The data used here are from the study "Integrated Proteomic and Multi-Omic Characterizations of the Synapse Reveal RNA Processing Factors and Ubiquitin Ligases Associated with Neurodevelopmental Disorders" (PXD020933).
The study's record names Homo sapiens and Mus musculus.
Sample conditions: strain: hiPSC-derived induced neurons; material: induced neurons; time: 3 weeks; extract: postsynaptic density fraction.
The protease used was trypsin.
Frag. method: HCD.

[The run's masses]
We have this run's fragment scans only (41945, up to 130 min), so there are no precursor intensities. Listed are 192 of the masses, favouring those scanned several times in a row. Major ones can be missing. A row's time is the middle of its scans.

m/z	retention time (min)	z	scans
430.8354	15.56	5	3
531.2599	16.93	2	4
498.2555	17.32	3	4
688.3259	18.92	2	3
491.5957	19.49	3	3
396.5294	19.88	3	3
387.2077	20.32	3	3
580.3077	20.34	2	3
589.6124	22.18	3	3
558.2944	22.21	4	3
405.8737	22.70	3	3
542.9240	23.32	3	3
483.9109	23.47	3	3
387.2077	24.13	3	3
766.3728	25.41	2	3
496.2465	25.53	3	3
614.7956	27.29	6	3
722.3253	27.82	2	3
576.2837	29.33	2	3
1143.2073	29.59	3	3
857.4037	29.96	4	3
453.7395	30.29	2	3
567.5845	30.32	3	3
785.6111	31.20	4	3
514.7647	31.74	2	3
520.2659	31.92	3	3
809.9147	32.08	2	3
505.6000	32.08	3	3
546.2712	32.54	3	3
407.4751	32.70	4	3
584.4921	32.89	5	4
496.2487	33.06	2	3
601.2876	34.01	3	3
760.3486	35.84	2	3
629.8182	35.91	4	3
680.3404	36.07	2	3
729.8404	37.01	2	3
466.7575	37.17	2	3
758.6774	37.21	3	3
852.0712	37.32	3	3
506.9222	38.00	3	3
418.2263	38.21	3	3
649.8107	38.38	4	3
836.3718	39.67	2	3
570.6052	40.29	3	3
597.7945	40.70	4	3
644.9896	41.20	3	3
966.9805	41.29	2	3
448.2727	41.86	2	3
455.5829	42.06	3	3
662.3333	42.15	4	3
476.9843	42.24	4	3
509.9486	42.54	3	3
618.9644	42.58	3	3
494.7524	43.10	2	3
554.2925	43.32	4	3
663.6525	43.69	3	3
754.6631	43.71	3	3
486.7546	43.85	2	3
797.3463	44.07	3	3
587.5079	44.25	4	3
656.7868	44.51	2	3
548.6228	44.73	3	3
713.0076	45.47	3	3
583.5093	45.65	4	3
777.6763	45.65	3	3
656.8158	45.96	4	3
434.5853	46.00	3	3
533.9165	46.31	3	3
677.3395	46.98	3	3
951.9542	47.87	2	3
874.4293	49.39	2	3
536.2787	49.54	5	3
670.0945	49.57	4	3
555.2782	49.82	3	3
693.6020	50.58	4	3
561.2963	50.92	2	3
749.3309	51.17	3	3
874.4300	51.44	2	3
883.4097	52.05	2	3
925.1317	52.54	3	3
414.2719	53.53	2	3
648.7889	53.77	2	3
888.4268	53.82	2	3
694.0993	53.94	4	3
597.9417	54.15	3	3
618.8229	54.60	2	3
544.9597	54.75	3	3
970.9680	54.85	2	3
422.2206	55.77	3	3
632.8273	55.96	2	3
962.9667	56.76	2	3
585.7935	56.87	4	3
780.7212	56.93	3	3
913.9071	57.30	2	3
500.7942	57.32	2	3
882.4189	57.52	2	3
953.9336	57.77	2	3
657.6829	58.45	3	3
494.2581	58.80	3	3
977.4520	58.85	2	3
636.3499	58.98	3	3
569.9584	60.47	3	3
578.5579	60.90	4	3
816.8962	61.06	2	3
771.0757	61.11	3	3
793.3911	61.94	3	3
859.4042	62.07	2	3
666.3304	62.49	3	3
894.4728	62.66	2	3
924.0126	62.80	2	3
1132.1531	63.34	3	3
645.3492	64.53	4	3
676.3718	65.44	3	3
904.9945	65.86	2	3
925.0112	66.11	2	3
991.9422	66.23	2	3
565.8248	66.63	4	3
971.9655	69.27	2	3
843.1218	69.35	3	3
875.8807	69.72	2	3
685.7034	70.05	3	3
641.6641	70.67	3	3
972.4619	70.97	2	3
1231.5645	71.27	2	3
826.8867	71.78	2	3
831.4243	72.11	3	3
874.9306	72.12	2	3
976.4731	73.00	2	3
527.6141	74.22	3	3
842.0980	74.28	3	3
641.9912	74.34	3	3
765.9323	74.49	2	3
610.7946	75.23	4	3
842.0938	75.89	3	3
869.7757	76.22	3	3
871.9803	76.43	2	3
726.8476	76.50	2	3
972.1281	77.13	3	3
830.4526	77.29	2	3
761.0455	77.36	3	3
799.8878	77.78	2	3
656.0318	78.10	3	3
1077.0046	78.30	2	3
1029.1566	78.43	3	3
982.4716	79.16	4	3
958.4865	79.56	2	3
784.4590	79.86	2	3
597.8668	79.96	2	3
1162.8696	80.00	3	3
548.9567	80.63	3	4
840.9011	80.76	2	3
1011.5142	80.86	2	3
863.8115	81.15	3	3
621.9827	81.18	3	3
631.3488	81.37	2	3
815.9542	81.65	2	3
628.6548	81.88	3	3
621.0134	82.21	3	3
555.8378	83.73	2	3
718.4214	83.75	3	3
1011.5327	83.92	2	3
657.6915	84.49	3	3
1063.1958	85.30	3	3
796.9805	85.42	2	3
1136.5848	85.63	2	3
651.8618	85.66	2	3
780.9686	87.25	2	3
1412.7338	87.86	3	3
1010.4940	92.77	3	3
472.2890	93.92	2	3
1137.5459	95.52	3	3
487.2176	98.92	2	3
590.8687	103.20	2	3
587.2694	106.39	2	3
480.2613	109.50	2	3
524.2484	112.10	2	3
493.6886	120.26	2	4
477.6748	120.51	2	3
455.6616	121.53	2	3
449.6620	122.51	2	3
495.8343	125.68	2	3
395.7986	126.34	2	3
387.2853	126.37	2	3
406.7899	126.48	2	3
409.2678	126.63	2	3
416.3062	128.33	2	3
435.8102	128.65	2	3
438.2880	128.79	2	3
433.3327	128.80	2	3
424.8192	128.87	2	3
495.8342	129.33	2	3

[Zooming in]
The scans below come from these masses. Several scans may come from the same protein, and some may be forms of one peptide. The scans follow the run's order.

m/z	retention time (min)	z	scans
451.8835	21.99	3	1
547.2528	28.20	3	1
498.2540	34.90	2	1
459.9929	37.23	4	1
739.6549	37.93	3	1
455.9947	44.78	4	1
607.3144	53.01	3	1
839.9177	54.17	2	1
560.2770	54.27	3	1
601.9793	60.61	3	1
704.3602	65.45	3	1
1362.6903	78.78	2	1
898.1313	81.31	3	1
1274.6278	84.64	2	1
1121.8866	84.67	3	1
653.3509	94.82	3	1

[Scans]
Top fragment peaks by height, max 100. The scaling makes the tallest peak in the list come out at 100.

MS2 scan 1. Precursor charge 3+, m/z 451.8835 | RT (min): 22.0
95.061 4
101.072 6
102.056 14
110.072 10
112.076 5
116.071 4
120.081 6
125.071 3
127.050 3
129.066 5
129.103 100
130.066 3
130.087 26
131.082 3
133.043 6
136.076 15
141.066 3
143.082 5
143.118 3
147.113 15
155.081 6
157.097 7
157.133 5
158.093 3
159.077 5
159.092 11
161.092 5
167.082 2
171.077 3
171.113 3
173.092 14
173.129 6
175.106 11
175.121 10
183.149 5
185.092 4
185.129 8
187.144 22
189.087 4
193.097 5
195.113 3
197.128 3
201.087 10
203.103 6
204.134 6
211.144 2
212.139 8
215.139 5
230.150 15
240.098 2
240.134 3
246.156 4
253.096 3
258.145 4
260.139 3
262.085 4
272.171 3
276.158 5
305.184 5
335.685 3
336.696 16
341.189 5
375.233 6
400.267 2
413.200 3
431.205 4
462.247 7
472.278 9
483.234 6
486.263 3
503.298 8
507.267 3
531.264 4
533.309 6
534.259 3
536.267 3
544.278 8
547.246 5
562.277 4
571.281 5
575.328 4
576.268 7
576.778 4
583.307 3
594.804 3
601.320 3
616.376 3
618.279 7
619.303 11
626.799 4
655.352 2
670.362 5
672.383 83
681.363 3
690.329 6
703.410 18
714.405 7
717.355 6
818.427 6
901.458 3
Leading candidate: TTWM[Oxidation]KADEVEK, secure
From: Beta-adducin (ADD2, P35612)
Peak assignments:
147.113 → y1
276.158 → y2
619.303 → y5
690.329 → y6
818.427 → y7
483.234 → y8²⁺
576.268 → y9²⁺
626.799 → y10²⁺
203.103 → b2
129.103 → y1-H2O
130.087 → y1-NH3
258.145 → y2-H2O
130.066 → y2-NH3²⁺
486.263 → y4-H2O
901.458 → y8-CH4SO
544.278 → y9-CH4SO²⁺
618.279 → y10-NH3²⁺
185.092 → b2-H2O
175.106 → a2
102.056 → imm E
159.092 → imm W

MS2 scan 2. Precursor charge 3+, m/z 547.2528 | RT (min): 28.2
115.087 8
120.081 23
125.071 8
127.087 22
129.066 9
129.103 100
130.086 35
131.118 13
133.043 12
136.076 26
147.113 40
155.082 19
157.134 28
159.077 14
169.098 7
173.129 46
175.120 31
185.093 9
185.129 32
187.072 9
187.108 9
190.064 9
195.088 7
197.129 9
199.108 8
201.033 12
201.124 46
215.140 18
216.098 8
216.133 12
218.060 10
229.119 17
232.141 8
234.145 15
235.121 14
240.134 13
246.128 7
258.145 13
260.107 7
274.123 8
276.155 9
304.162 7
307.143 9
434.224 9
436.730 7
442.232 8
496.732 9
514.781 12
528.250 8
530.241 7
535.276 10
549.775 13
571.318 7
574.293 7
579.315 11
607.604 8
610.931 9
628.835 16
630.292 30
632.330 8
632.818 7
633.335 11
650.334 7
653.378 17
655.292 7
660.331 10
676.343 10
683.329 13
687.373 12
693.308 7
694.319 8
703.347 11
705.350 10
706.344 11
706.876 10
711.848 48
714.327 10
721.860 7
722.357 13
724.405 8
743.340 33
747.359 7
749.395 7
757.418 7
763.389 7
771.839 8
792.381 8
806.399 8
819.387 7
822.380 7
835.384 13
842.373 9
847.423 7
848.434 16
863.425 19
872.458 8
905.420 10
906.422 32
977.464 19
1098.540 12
Leading candidate: GC[Carbamidomethyl]GTVRFDSPESAEK, secure
From: Myelin expression factor 2 (MYEF2, Q9P2K5)
Peak assignments:
147.113 → y1
276.155 → y2
434.224 → y4
660.331 → y6
747.359 → y7
632.818 → y11²⁺
683.329 → y12²⁺
711.848 → y13²⁺
218.060 → b2
129.103 → y1-H2O
130.086 → y1-NH3
258.145 → y2-H2O
703.347 → y13-NH3²⁺
307.143 → b6-H2O²⁺
530.241 → b10-H2O²⁺
190.064 → a2
120.081 → imm F
133.043 → imm C(cam)

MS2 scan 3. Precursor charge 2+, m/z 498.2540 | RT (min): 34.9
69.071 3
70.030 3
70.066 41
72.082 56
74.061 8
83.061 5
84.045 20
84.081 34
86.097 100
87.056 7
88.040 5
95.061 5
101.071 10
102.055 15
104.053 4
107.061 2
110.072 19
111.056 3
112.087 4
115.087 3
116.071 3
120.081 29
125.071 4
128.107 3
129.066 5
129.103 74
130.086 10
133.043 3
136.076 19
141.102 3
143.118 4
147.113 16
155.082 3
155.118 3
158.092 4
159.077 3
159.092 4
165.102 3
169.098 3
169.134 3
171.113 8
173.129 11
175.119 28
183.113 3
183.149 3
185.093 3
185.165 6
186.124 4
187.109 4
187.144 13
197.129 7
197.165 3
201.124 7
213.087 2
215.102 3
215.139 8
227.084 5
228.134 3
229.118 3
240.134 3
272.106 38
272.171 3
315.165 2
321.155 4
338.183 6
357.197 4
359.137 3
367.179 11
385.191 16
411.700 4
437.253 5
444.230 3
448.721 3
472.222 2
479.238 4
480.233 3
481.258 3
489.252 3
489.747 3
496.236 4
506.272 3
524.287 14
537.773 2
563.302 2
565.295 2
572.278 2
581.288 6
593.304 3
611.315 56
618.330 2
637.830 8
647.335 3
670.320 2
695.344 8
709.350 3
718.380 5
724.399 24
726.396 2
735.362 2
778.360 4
Leading candidate: C[Pyro-carbamidomethyl]KISSVYR, favoured
From: Beta-adducin (ADD2, P35612), if the peptide is right
Peak assignments:
175.119 → y1
338.183 → y2
437.253 → y3
524.287 → y4
611.315 → y5
724.399 → y6
272.106 → b2
385.191 → b3
472.222 → b4
158.092 → y1-NH3
321.155 → y2-NH3
506.272 → y4-H2O
593.304 → y5-H2O
367.179 → b3-H2O
357.197 → a3
444.230 → a4
489.252 → p-H2O²⁺
169.098 → int SV-H2O
173.129 → int IS-CO
183.113 → int IS-H2O
187.109 → int SV
201.124 → int IS
72.082 → imm V
84.081 → imm K-NH3
86.097 → imm L/I
112.087 → imm R-NH3
136.076 → imm Y

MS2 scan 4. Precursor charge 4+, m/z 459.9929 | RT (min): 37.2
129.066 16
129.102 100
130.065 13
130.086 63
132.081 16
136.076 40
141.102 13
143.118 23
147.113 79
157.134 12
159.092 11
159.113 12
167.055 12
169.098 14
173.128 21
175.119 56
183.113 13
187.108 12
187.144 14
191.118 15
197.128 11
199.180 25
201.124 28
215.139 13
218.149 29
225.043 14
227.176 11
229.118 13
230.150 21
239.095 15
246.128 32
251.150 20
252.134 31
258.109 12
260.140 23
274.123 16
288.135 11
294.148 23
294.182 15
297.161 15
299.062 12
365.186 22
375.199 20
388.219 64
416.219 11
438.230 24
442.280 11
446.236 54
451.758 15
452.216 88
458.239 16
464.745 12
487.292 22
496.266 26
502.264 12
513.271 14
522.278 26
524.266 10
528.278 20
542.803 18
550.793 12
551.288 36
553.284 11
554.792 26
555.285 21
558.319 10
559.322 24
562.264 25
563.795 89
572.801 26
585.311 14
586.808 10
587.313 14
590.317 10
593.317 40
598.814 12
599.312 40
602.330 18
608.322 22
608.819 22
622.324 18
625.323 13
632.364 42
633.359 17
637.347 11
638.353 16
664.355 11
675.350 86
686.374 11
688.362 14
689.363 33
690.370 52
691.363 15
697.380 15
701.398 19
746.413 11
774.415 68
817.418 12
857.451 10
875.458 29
Leading candidate: C[Carbamidomethyl]IIHLHTPATAAVSAM[Oxidation]K, secure
From: Beta-adducin (ADD2, P35612)
Peak assignments:
147.113 → y1
294.148 → y2
365.186 → y3
452.216 → y4
551.288 → y5
622.324 → y6
274.123 → b2
524.266 → b4
637.347 → b5
774.415 → b6
875.458 → b7
438.230 → b7²⁺
522.278 → b9²⁺
572.801 → b10²⁺
608.322 → b11²⁺
129.102 → y1-H2O
130.086 → y1-NH3
230.150 → y2-CH4SO
388.219 → y4-CH4SO
487.292 → y5-CH4SO
675.350 → y7-H2O
857.451 → b7-H2O
513.271 → b9-H2O²⁺
563.795 → b10-H2O²⁺
599.312 → b11-H2O²⁺
246.128 → a2
746.413 → a6
608.819 → b11²⁺ M+1

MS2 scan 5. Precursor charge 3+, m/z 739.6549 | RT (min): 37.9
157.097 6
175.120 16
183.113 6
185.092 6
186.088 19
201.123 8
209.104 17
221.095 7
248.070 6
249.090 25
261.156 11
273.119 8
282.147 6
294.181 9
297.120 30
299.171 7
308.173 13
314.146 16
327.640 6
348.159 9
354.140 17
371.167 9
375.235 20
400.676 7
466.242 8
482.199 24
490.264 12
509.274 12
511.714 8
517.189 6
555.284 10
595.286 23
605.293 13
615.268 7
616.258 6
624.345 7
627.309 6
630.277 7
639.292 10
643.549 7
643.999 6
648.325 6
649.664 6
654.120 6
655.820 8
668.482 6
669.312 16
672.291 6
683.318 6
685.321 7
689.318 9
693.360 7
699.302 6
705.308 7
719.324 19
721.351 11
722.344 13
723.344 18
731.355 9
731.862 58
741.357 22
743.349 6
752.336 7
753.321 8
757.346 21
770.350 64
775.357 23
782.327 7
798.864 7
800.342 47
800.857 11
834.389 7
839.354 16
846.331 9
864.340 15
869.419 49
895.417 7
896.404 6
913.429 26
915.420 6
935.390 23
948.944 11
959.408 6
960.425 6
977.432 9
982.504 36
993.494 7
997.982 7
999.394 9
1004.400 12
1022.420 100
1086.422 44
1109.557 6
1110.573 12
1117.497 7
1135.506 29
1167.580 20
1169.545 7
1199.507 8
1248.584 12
Leading candidate: MTVNESEQLVSC[Carbamidomethyl]SM[Oxidation]DDTVR, probable
From: WD repeat-containing protein 1 (Wdr1, O88342, Mus musculus)
Peak assignments:
175.120 → y1
375.235 → y3
490.264 → y4
605.293 → y5
752.336 → y6
839.354 → y7
999.394 → y8
1086.422 → y9
775.357 → y7-CH4SO
935.390 → y8-CH4SO
1022.420 → y9-CH4SO
705.308 → y12-NH3²⁺

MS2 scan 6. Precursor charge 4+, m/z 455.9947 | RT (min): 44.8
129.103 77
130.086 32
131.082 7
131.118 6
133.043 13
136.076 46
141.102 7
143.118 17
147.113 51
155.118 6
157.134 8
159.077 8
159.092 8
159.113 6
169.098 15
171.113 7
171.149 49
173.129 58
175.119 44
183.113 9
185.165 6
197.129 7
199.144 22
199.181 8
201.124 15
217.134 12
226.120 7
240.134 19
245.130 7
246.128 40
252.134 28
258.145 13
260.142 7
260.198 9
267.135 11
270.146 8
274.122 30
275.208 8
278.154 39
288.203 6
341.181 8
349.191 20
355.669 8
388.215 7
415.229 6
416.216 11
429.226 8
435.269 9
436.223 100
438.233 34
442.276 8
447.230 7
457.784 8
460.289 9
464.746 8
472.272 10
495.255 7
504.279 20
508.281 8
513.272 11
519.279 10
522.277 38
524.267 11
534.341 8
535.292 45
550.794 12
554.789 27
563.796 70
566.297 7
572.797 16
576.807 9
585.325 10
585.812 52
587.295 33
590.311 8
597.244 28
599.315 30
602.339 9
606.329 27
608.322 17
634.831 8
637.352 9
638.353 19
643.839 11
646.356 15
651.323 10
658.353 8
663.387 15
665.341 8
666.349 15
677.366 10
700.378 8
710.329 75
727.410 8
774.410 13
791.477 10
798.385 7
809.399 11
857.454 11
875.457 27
Against scan 4, the neutral mass is about 15.99 Da lighter. The peaks in common include scan 4's b5, b6, b7, b7²⁺, b9²⁺, b10²⁺, b11²⁺ and y1. Moved by the same mass: that scan's y2 to 278.154, y3 to 349.191, y4 to 436.223, y5 to 535.292, y6 to 606.329.
Leading candidate: C[Carbamidomethyl]IIHLHTPATAAVSAMK, secure
From: Beta-adducin (ADD2, P35612)
Peak assignments:
147.113 → y1
278.154 → y2
349.191 → y3
436.223 → y4
535.292 → y5
606.329 → y6
677.366 → y7
274.122 → b2
524.267 → b4
637.352 → b5
774.410 → b6
875.457 → b7
438.233 → b7²⁺
522.277 → b9²⁺
572.797 → b10²⁺
608.322 → b11²⁺
643.839 → b12²⁺
129.103 → y1-H2O
130.086 → y1-NH3
260.142 → y2-H2O
464.746 → y10-H2O²⁺
857.454 → b7-H2O
429.226 → b7-H2O²⁺
513.272 → b9-H2O²⁺
563.796 → b10-H2O²⁺
599.315 → b11-H2O²⁺
634.831 → b12-H2O²⁺
133.043 → a1
246.128 → a2
131.082 → int SA-CO
141.102 → int PA-CO
143.118 → int AV-CO
159.077 → int SA
169.098 → int PA
171.113 → int AV
240.134 → int AVS-H2O
252.134 → int TPA-H2O
258.145 → int AVS
270.146 → int TPA
341.181 → int PATA

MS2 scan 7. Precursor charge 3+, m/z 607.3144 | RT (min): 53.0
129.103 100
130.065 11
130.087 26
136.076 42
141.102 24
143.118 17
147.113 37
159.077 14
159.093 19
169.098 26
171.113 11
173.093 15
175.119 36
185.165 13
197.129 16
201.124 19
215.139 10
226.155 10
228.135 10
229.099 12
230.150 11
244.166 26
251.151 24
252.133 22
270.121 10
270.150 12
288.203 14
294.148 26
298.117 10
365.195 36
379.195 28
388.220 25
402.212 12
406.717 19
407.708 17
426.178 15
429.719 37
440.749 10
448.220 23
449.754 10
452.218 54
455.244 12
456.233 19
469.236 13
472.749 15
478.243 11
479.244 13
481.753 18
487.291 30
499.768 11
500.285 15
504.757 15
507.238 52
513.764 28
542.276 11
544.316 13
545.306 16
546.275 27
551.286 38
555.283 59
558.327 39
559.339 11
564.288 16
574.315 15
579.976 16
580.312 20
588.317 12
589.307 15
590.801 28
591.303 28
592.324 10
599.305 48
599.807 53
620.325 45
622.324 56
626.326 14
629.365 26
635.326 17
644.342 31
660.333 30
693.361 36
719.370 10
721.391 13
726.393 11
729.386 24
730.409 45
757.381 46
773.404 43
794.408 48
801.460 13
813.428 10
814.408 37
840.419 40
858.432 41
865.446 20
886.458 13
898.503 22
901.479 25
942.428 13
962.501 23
Relative to scan 4, this peptide measures about 17.02 Da lighter. Recurring here: that scan's y1, y2, y4, y5 and y6. Moved by the same mass, divided by the ion's charge: that scan's b4 to 507.238, b5 to 620.325, b6 to 757.381, b7 to 858.432, b7²⁺ to 429.719.
Leading candidate: C[Pyro-carbamidomethyl]IIHLHTPATAAVSAM[Oxidation]K, favoured
From: Beta-adducin (ADD2, P35612), if the peptide is right
Peak assignments:
147.113 → y1
294.148 → y2
452.218 → y4
551.286 → y5
622.324 → y6
693.361 → y7
794.408 → y8
865.446 → y9
962.501 → y10
481.753 → y10²⁺
507.238 → b4
620.325 → b5
757.381 → b6
379.195 → b6²⁺
858.432 → b7
429.719 → b7²⁺
478.243 → b8²⁺
513.764 → b9²⁺
564.288 → b10²⁺
599.807 → b11²⁺
635.326 → b12²⁺
129.103 → y1-H2O
130.087 → y1-NH3
230.150 → y2-CH4SO
388.220 → y4-CH4SO
487.291 → y5-CH4SO
558.327 → y6-CH4SO
629.365 → y7-CH4SO
730.409 → y8-CH4SO
898.503 → y10-CH4SO
449.754 → y10-CH4SO²⁺
472.749 → y10-H2O²⁺
840.419 → b7-H2O
469.236 → b8-H2O²⁺
504.757 → b9-H2O²⁺
555.283 → b10-H2O²⁺
590.801 → b11-H2O²⁺
626.326 → b12-H2O²⁺
719.370 → b14-H2O²⁺
229.099 → a2
479.244 → a4
592.324 → a5
729.386 → a6
141.102 → int PA-CO
143.118 → int AV-CO
159.077 → int SA
169.098 → int PA
171.113 → int AV
173.093 → int AT
251.151 → int IH
591.303 → b11-H2O²⁺ M+1

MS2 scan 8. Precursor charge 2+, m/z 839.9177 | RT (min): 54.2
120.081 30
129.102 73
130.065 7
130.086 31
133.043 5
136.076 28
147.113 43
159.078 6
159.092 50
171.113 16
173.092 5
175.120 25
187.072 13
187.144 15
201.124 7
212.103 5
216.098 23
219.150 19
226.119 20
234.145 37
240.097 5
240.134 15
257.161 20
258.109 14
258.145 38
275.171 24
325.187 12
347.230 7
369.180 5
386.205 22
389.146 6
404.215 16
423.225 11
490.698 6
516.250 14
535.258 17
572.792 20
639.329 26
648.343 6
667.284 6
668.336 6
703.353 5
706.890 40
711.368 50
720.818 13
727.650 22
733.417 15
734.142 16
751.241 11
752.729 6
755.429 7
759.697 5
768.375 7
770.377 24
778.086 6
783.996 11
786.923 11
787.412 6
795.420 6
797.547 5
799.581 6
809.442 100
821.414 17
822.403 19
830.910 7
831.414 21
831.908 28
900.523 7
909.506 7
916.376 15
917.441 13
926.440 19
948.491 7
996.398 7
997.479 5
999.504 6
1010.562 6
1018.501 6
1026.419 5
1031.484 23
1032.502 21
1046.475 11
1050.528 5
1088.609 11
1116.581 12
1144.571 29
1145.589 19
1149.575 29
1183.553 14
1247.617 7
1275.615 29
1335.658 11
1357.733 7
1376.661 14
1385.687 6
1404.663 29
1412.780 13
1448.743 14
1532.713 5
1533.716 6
Leading candidate: AADLRQDFNLMEQK, secure
From: Beta-adducin (ADD2, P35612)
Peak assignments:
147.113 → y1
275.171 → y2
404.215 → y3
535.258 → y4
648.343 → y5
711.368 → y11²⁺
258.109 → b3
770.377 → b7
917.441 → b8
1031.484 → b9
516.250 → b9²⁺
1144.571 → b10
572.792 → b10²⁺
1275.615 → b11
1404.663 → b12
1532.713 → b13
129.102 → y1-H2O
130.086 → y1-NH3
257.161 → y2-H2O
258.145 → y2-NH3
386.205 → y3-H2O
240.097 → b3-H2O
1116.581 → a10
1247.617 → a11
1376.661 → a12
830.910 → p-H2O²⁺
831.414 → p-NH3²⁺
389.146 → int MEQ
120.081 → imm F
1533.716 → b13 M+1

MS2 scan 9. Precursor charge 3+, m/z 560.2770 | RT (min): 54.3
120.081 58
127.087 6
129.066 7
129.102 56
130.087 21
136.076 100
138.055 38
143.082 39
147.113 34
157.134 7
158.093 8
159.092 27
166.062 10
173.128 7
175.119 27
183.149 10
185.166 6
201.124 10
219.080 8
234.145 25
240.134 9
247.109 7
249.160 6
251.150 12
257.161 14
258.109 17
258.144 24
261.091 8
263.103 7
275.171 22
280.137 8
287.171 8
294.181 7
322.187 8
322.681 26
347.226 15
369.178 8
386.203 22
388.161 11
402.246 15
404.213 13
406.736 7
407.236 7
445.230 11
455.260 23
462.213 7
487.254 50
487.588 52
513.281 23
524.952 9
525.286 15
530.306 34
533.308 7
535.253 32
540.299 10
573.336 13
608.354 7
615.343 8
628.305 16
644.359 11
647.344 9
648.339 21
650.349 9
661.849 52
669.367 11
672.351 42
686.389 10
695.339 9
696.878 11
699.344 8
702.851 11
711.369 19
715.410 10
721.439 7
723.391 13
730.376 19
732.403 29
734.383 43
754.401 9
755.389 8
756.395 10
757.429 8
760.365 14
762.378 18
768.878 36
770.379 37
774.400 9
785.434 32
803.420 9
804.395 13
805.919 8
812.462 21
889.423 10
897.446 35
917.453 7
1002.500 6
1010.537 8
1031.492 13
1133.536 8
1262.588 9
The same neutral mass as scan 8, in a different charge state and at about the same time. Shared peaks include scan 8's b8, b9, y1, y2, y3, y4, y5 and y11²⁺.
Leading candidate: AADLRQDFNLMEQK, probable
From: Beta-adducin (ADD2, P35612)
Peak assignments:
147.113 → y1
275.171 → y2
404.213 → y3
535.253 → y4
648.339 → y5
762.378 → y6
711.369 → y11²⁺
768.878 → y12²⁺
804.395 → y13²⁺
143.082 → b2
258.109 → b3
770.379 → b7
917.453 → b8
1031.492 → b9
129.102 → y1-H2O
130.087 → y1-NH3
257.161 → y2-H2O
258.144 → y2-NH3
386.203 → y3-H2O
702.851 → y11-NH3²⁺
760.365 → y12-NH3²⁺
513.281 → int DLRQ
120.081 → imm F

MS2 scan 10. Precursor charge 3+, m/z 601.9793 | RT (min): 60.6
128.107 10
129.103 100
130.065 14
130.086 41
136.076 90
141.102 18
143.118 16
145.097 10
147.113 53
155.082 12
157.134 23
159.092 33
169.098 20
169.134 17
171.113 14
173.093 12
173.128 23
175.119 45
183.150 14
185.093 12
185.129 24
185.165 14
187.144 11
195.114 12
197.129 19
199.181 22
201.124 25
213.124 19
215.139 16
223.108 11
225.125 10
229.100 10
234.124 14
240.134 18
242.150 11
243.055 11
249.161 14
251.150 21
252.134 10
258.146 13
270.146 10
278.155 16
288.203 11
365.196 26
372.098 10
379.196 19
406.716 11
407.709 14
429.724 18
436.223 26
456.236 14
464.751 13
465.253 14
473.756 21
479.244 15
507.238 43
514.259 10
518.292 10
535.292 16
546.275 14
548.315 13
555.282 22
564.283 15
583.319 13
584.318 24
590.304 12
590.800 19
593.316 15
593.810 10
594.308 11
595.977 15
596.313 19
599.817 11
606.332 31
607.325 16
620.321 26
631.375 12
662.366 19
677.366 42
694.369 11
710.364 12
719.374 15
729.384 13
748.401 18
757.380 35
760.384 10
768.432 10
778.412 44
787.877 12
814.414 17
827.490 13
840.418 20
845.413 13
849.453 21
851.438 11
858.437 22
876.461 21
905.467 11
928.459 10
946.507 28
Compared with scan 6, the neutral mass is about 17.03 Da lighter. The peaks in common include that scan's y1, y2, y4, y5, y6 and y7. Shifted by that mass, divided by the ion's charge: scan 6's b4 to 507.238, b5 to 620.321, b6 to 757.380, b7 to 858.437, b7²⁺ to 429.724.
Leading candidate: C[Pyro-carbamidomethyl]IIHLHTPATAAVSAMK, favoured
From: Beta-adducin (ADD2, P35612), if the peptide is right
Peak assignments:
147.113 → y1
278.155 → y2
436.223 → y4
535.292 → y5
606.332 → y6
677.366 → y7
778.412 → y8
849.453 → y9
946.507 → y10
473.756 → y10²⁺
507.238 → b4
620.321 → b5
757.380 → b6
379.196 → b6²⁺
858.437 → b7
429.724 → b7²⁺
564.283 → b10²⁺
599.817 → b11²⁺
129.103 → y1-H2O
130.086 → y1-NH3
464.751 → y10-H2O²⁺
840.418 → b7-H2O
555.282 → b10-H2O²⁺
590.800 → b11-H2O²⁺
719.374 → b14-H2O²⁺
229.100 → a2
479.244 → a4
729.384 → a6
595.977 → p-H2O³⁺
596.313 → p-NH3³⁺
240.134 → int AVS-H2O
242.150 → int AAV
252.134 → int TPA-H2O
258.146 → int AVS
270.146 → int TPA
465.253 → y10-H2O²⁺ M+1

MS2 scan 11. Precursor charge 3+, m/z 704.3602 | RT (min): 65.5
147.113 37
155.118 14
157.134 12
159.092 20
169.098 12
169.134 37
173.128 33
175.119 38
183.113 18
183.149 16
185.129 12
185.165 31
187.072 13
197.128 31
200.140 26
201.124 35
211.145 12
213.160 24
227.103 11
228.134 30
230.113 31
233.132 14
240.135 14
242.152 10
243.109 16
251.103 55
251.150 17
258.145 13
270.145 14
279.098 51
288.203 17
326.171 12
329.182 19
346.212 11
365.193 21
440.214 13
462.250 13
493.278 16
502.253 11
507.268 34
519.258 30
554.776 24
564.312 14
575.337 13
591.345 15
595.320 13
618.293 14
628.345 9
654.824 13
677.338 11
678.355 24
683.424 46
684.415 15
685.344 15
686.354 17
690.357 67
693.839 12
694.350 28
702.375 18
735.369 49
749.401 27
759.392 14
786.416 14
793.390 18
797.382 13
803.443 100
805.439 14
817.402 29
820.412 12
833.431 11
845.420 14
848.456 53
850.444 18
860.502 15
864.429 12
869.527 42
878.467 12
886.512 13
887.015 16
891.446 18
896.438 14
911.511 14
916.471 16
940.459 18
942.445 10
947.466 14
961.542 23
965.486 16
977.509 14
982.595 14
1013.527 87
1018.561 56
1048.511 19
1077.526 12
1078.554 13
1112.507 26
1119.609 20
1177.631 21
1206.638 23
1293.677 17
Leading candidate: HLNPLDLPVTDM[Oxidation]ANAFAQK, secure
From: Engulfment and cell motility protein 2 (Elmo2, Q8BHL5, Mus musculus)
Peak assignments:
147.113 → y1
346.212 → y3
493.278 → y4
564.312 → y5
678.355 → y6
749.401 → y7
896.438 → y8
1112.507 → y10
654.824 → y12²⁺
251.150 → b2
365.193 → b3
462.250 → b4
575.337 → b5
690.357 → b6
803.443 → b7
258.145 → y2-NH3
329.182 → y3-NH3
440.214 → y8-NH3²⁺
947.466 → y9-CH4SO
1048.511 → y10-CH4SO
786.416 → b7-NH3
326.171 → int PLD

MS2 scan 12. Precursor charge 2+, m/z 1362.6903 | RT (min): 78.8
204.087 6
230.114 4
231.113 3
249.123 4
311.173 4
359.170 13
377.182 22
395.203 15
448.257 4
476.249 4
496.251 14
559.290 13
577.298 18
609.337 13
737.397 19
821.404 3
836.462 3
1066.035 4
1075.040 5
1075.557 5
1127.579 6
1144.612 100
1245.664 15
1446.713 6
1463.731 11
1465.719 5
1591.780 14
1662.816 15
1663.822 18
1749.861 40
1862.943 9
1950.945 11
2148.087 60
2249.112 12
Leading candidate: FTQVTPTSLSAQW[Dioxidation]TPPNVQLTGYR, probable
From: Fibronectin (FN1, P02751)
Peak assignments:
395.203 → y3
496.251 → y4
609.337 → y5
737.397 → y6
836.462 → y7
1144.612 → y10
1245.664 → y11
1463.731 → y12
1591.780 → y13
1662.816 → y14
1749.861 → y15
1862.943 → y16
2148.087 → y19
2249.112 → y20
249.123 → b2
377.182 → b3
476.249 → b4
577.298 → b5
1127.579 → y10-NH3
1446.713 → y12-NH3
1066.035 → y19-NH3²⁺
231.113 → b2-H2O
359.170 → b3-H2O
559.290 → b5-H2O
448.257 → a4
230.114 → int TQ
311.173 → int PNV
1663.822 → y14 M+1

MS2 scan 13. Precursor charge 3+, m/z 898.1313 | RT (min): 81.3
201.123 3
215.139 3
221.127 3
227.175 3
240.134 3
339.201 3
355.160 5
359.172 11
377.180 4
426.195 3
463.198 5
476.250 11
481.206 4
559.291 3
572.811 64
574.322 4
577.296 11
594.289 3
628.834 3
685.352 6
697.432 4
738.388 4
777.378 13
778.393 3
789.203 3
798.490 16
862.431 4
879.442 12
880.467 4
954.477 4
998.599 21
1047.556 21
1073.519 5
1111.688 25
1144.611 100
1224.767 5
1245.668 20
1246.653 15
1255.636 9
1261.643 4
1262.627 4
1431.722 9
Relative to scan 12, the neutral mass is about 31.99 Da lighter. Recurring here: scan 12's b3, b4, b5, y10 and y11. Shifted by that mass: scan 12's y12 to 1431.722.
Leading candidate: FTQVTPTSLSAQWTPPNVQLTGYR, probable
From: Fibronectin (FN1, P02751)
Peak assignments:
1047.556 → y9
1144.611 → y10
572.811 → y10²⁺
1245.668 → y11
1431.722 → y12
377.180 → b3
476.250 → b4
577.296 → b5
862.431 → b8
1261.643 → b12
359.172 → b3-H2O
559.291 → b5-H2O
221.127 → a2
201.123 → int VT
215.139 → int LT

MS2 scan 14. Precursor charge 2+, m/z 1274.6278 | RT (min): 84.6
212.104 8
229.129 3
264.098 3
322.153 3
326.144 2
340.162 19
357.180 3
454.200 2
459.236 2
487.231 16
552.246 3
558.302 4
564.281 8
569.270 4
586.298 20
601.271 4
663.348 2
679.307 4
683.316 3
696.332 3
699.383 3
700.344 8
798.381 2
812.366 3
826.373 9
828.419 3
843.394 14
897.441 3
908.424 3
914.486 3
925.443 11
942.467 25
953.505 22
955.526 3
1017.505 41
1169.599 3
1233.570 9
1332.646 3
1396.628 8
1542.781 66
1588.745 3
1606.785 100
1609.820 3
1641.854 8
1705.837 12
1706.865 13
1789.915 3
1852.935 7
Leading candidate: IENPNQFVPLYTDPQEVLEM[Oxidation]R, secure
From: Beta-adducin (ADD2, P35612)
Peak assignments:
322.153 → y2
564.281 → y4
663.348 → y5
1017.505 → y8
1233.570 → y10
1396.628 → y11
1606.785 → y13
1705.837 → y14
1852.935 → y15
357.180 → b3
696.332 → b6
843.394 → b7
942.467 → b8
953.505 → y8-CH4SO
1332.646 → y11-CH4SO
1542.781 → y13-CH4SO
1588.745 → y13-H2O
1641.854 → y14-CH4SO
679.307 → b6-NH3
826.373 → b7-NH3
925.443 → b8-NH3
212.104 → int NP
326.144 → int NPN
340.162 → int PNQ
454.200 → int NPNQ
487.231 → int PNQF
586.298 → int PNQFV

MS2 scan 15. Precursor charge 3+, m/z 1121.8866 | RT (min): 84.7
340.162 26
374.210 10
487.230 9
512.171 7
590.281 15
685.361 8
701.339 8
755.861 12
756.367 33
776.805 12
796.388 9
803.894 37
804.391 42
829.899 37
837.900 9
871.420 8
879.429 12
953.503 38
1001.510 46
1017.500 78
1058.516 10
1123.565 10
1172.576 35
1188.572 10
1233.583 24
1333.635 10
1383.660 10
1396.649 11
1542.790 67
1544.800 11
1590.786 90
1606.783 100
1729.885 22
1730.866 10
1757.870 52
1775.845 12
Compared with scan 14, the neutral mass is about 815.40 Da heavier. Shared peaks include scan 14's y8, y10, y11 and y13. Moved by the same mass: that scan's b3 to 1172.576 (b11 here), b8 to 1757.870 (b16 here).
Leading candidate: SSSGMPIRIENPNQFVPLYTDPQEVLEM[Oxidation]R, probable
From: Beta-adducin (ADD2, P35612)
Peak assignments:
1017.500 → y8
1233.583 → y10
1396.649 → y11
1606.783 → y13
803.894 → y13²⁺
1058.516 → b10
1172.576 → b11
1383.660 → b13
756.367 → b14²⁺
829.899 → b15²⁺
1757.870 → b16
879.429 → b16²⁺
953.503 → y8-CH4SO
1542.790 → y26-H2O²⁺
340.162 → int PNQ
374.210 → int PLY
487.230 → int PNQF
590.281 → int PLYTD
804.391 → y13²⁺ M+1

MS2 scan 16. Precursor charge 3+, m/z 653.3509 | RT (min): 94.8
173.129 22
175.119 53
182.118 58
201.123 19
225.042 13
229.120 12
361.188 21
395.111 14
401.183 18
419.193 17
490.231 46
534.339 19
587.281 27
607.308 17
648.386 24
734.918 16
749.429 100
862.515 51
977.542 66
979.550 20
Leading candidate: VTW[Dioxidation]APPPSIDLTNFLVR, probable
From: Fibronectin (FN1, P02751)
Peak assignments:
175.119 → y1
534.339 → y4
648.386 → y5
749.429 → y6
862.515 → y7
977.542 → y8
734.918 → y13²⁺
201.123 → b2
419.193 → b3
490.231 → b4
587.281 → b5
401.183 → b3-H2O
173.129 → a2
229.120 → int ID
607.308 → int PPPSID

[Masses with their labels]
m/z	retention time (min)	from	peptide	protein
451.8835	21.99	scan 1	TTWM[Oxidation]KADEVEK	ADD2
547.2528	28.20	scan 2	GC[Carbamidomethyl]GTVRFDSPESAEK	MYEF2
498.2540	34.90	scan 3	C[Pyro-carbamidomethyl]KISSVYR (uncertain)	ADD2, if the peptide is right
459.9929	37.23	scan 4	C[Carbamidomethyl]IIHLHTPATAAVSAM[Oxidation]K	ADD2
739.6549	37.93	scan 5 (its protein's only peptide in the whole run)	MTVNESEQLVSC[Carbamidomethyl]SM[Oxidation]DDTVR	Wdr1 (rests on one peptide)
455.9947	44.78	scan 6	C[Carbamidomethyl]IIHLHTPATAAVSAMK	ADD2
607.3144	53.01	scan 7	C[Pyro-carbamidomethyl]IIHLHTPATAAVSAM[Oxidation]K (uncertain)	ADD2, if the peptide is right
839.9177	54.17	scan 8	AADLRQDFNLMEQK	ADD2
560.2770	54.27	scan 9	AADLRQDFNLMEQK	ADD2
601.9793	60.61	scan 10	C[Pyro-carbamidomethyl]IIHLHTPATAAVSAMK (uncertain)	ADD2, if the peptide is right
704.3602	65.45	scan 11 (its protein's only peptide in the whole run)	HLNPLDLPVTDM[Oxidation]ANAFAQK	Elmo2 (rests on one peptide)
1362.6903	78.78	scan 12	FTQVTPTSLSAQW[Dioxidation]TPPNVQLTGYR	FN1
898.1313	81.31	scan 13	FTQVTPTSLSAQWTPPNVQLTGYR	FN1
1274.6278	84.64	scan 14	IENPNQFVPLYTDPQEVLEM[Oxidation]R	ADD2
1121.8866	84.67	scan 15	SSSGMPIRIENPNQFVPLYTDPQEVLEM[Oxidation]R	ADD2
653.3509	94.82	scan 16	VTW[Dioxidation]APPPSIDLTNFLVR	FN1

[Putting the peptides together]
- Scans 1, 4, 6, 8, 9, 14 and 15: 5 peptides of Beta-adducin (ADD2, P35612). These scans cover residues 38-51, 224-240 and 460-499 of its 726 residues. Scans 3, 7 and 10 may belong here too.
- Scans 12, 13 and 16: 2 peptides of Fibronectin (FN1, P02751). These scans cover residues 1376-1392 and 1821-1844 of its 2477 residues.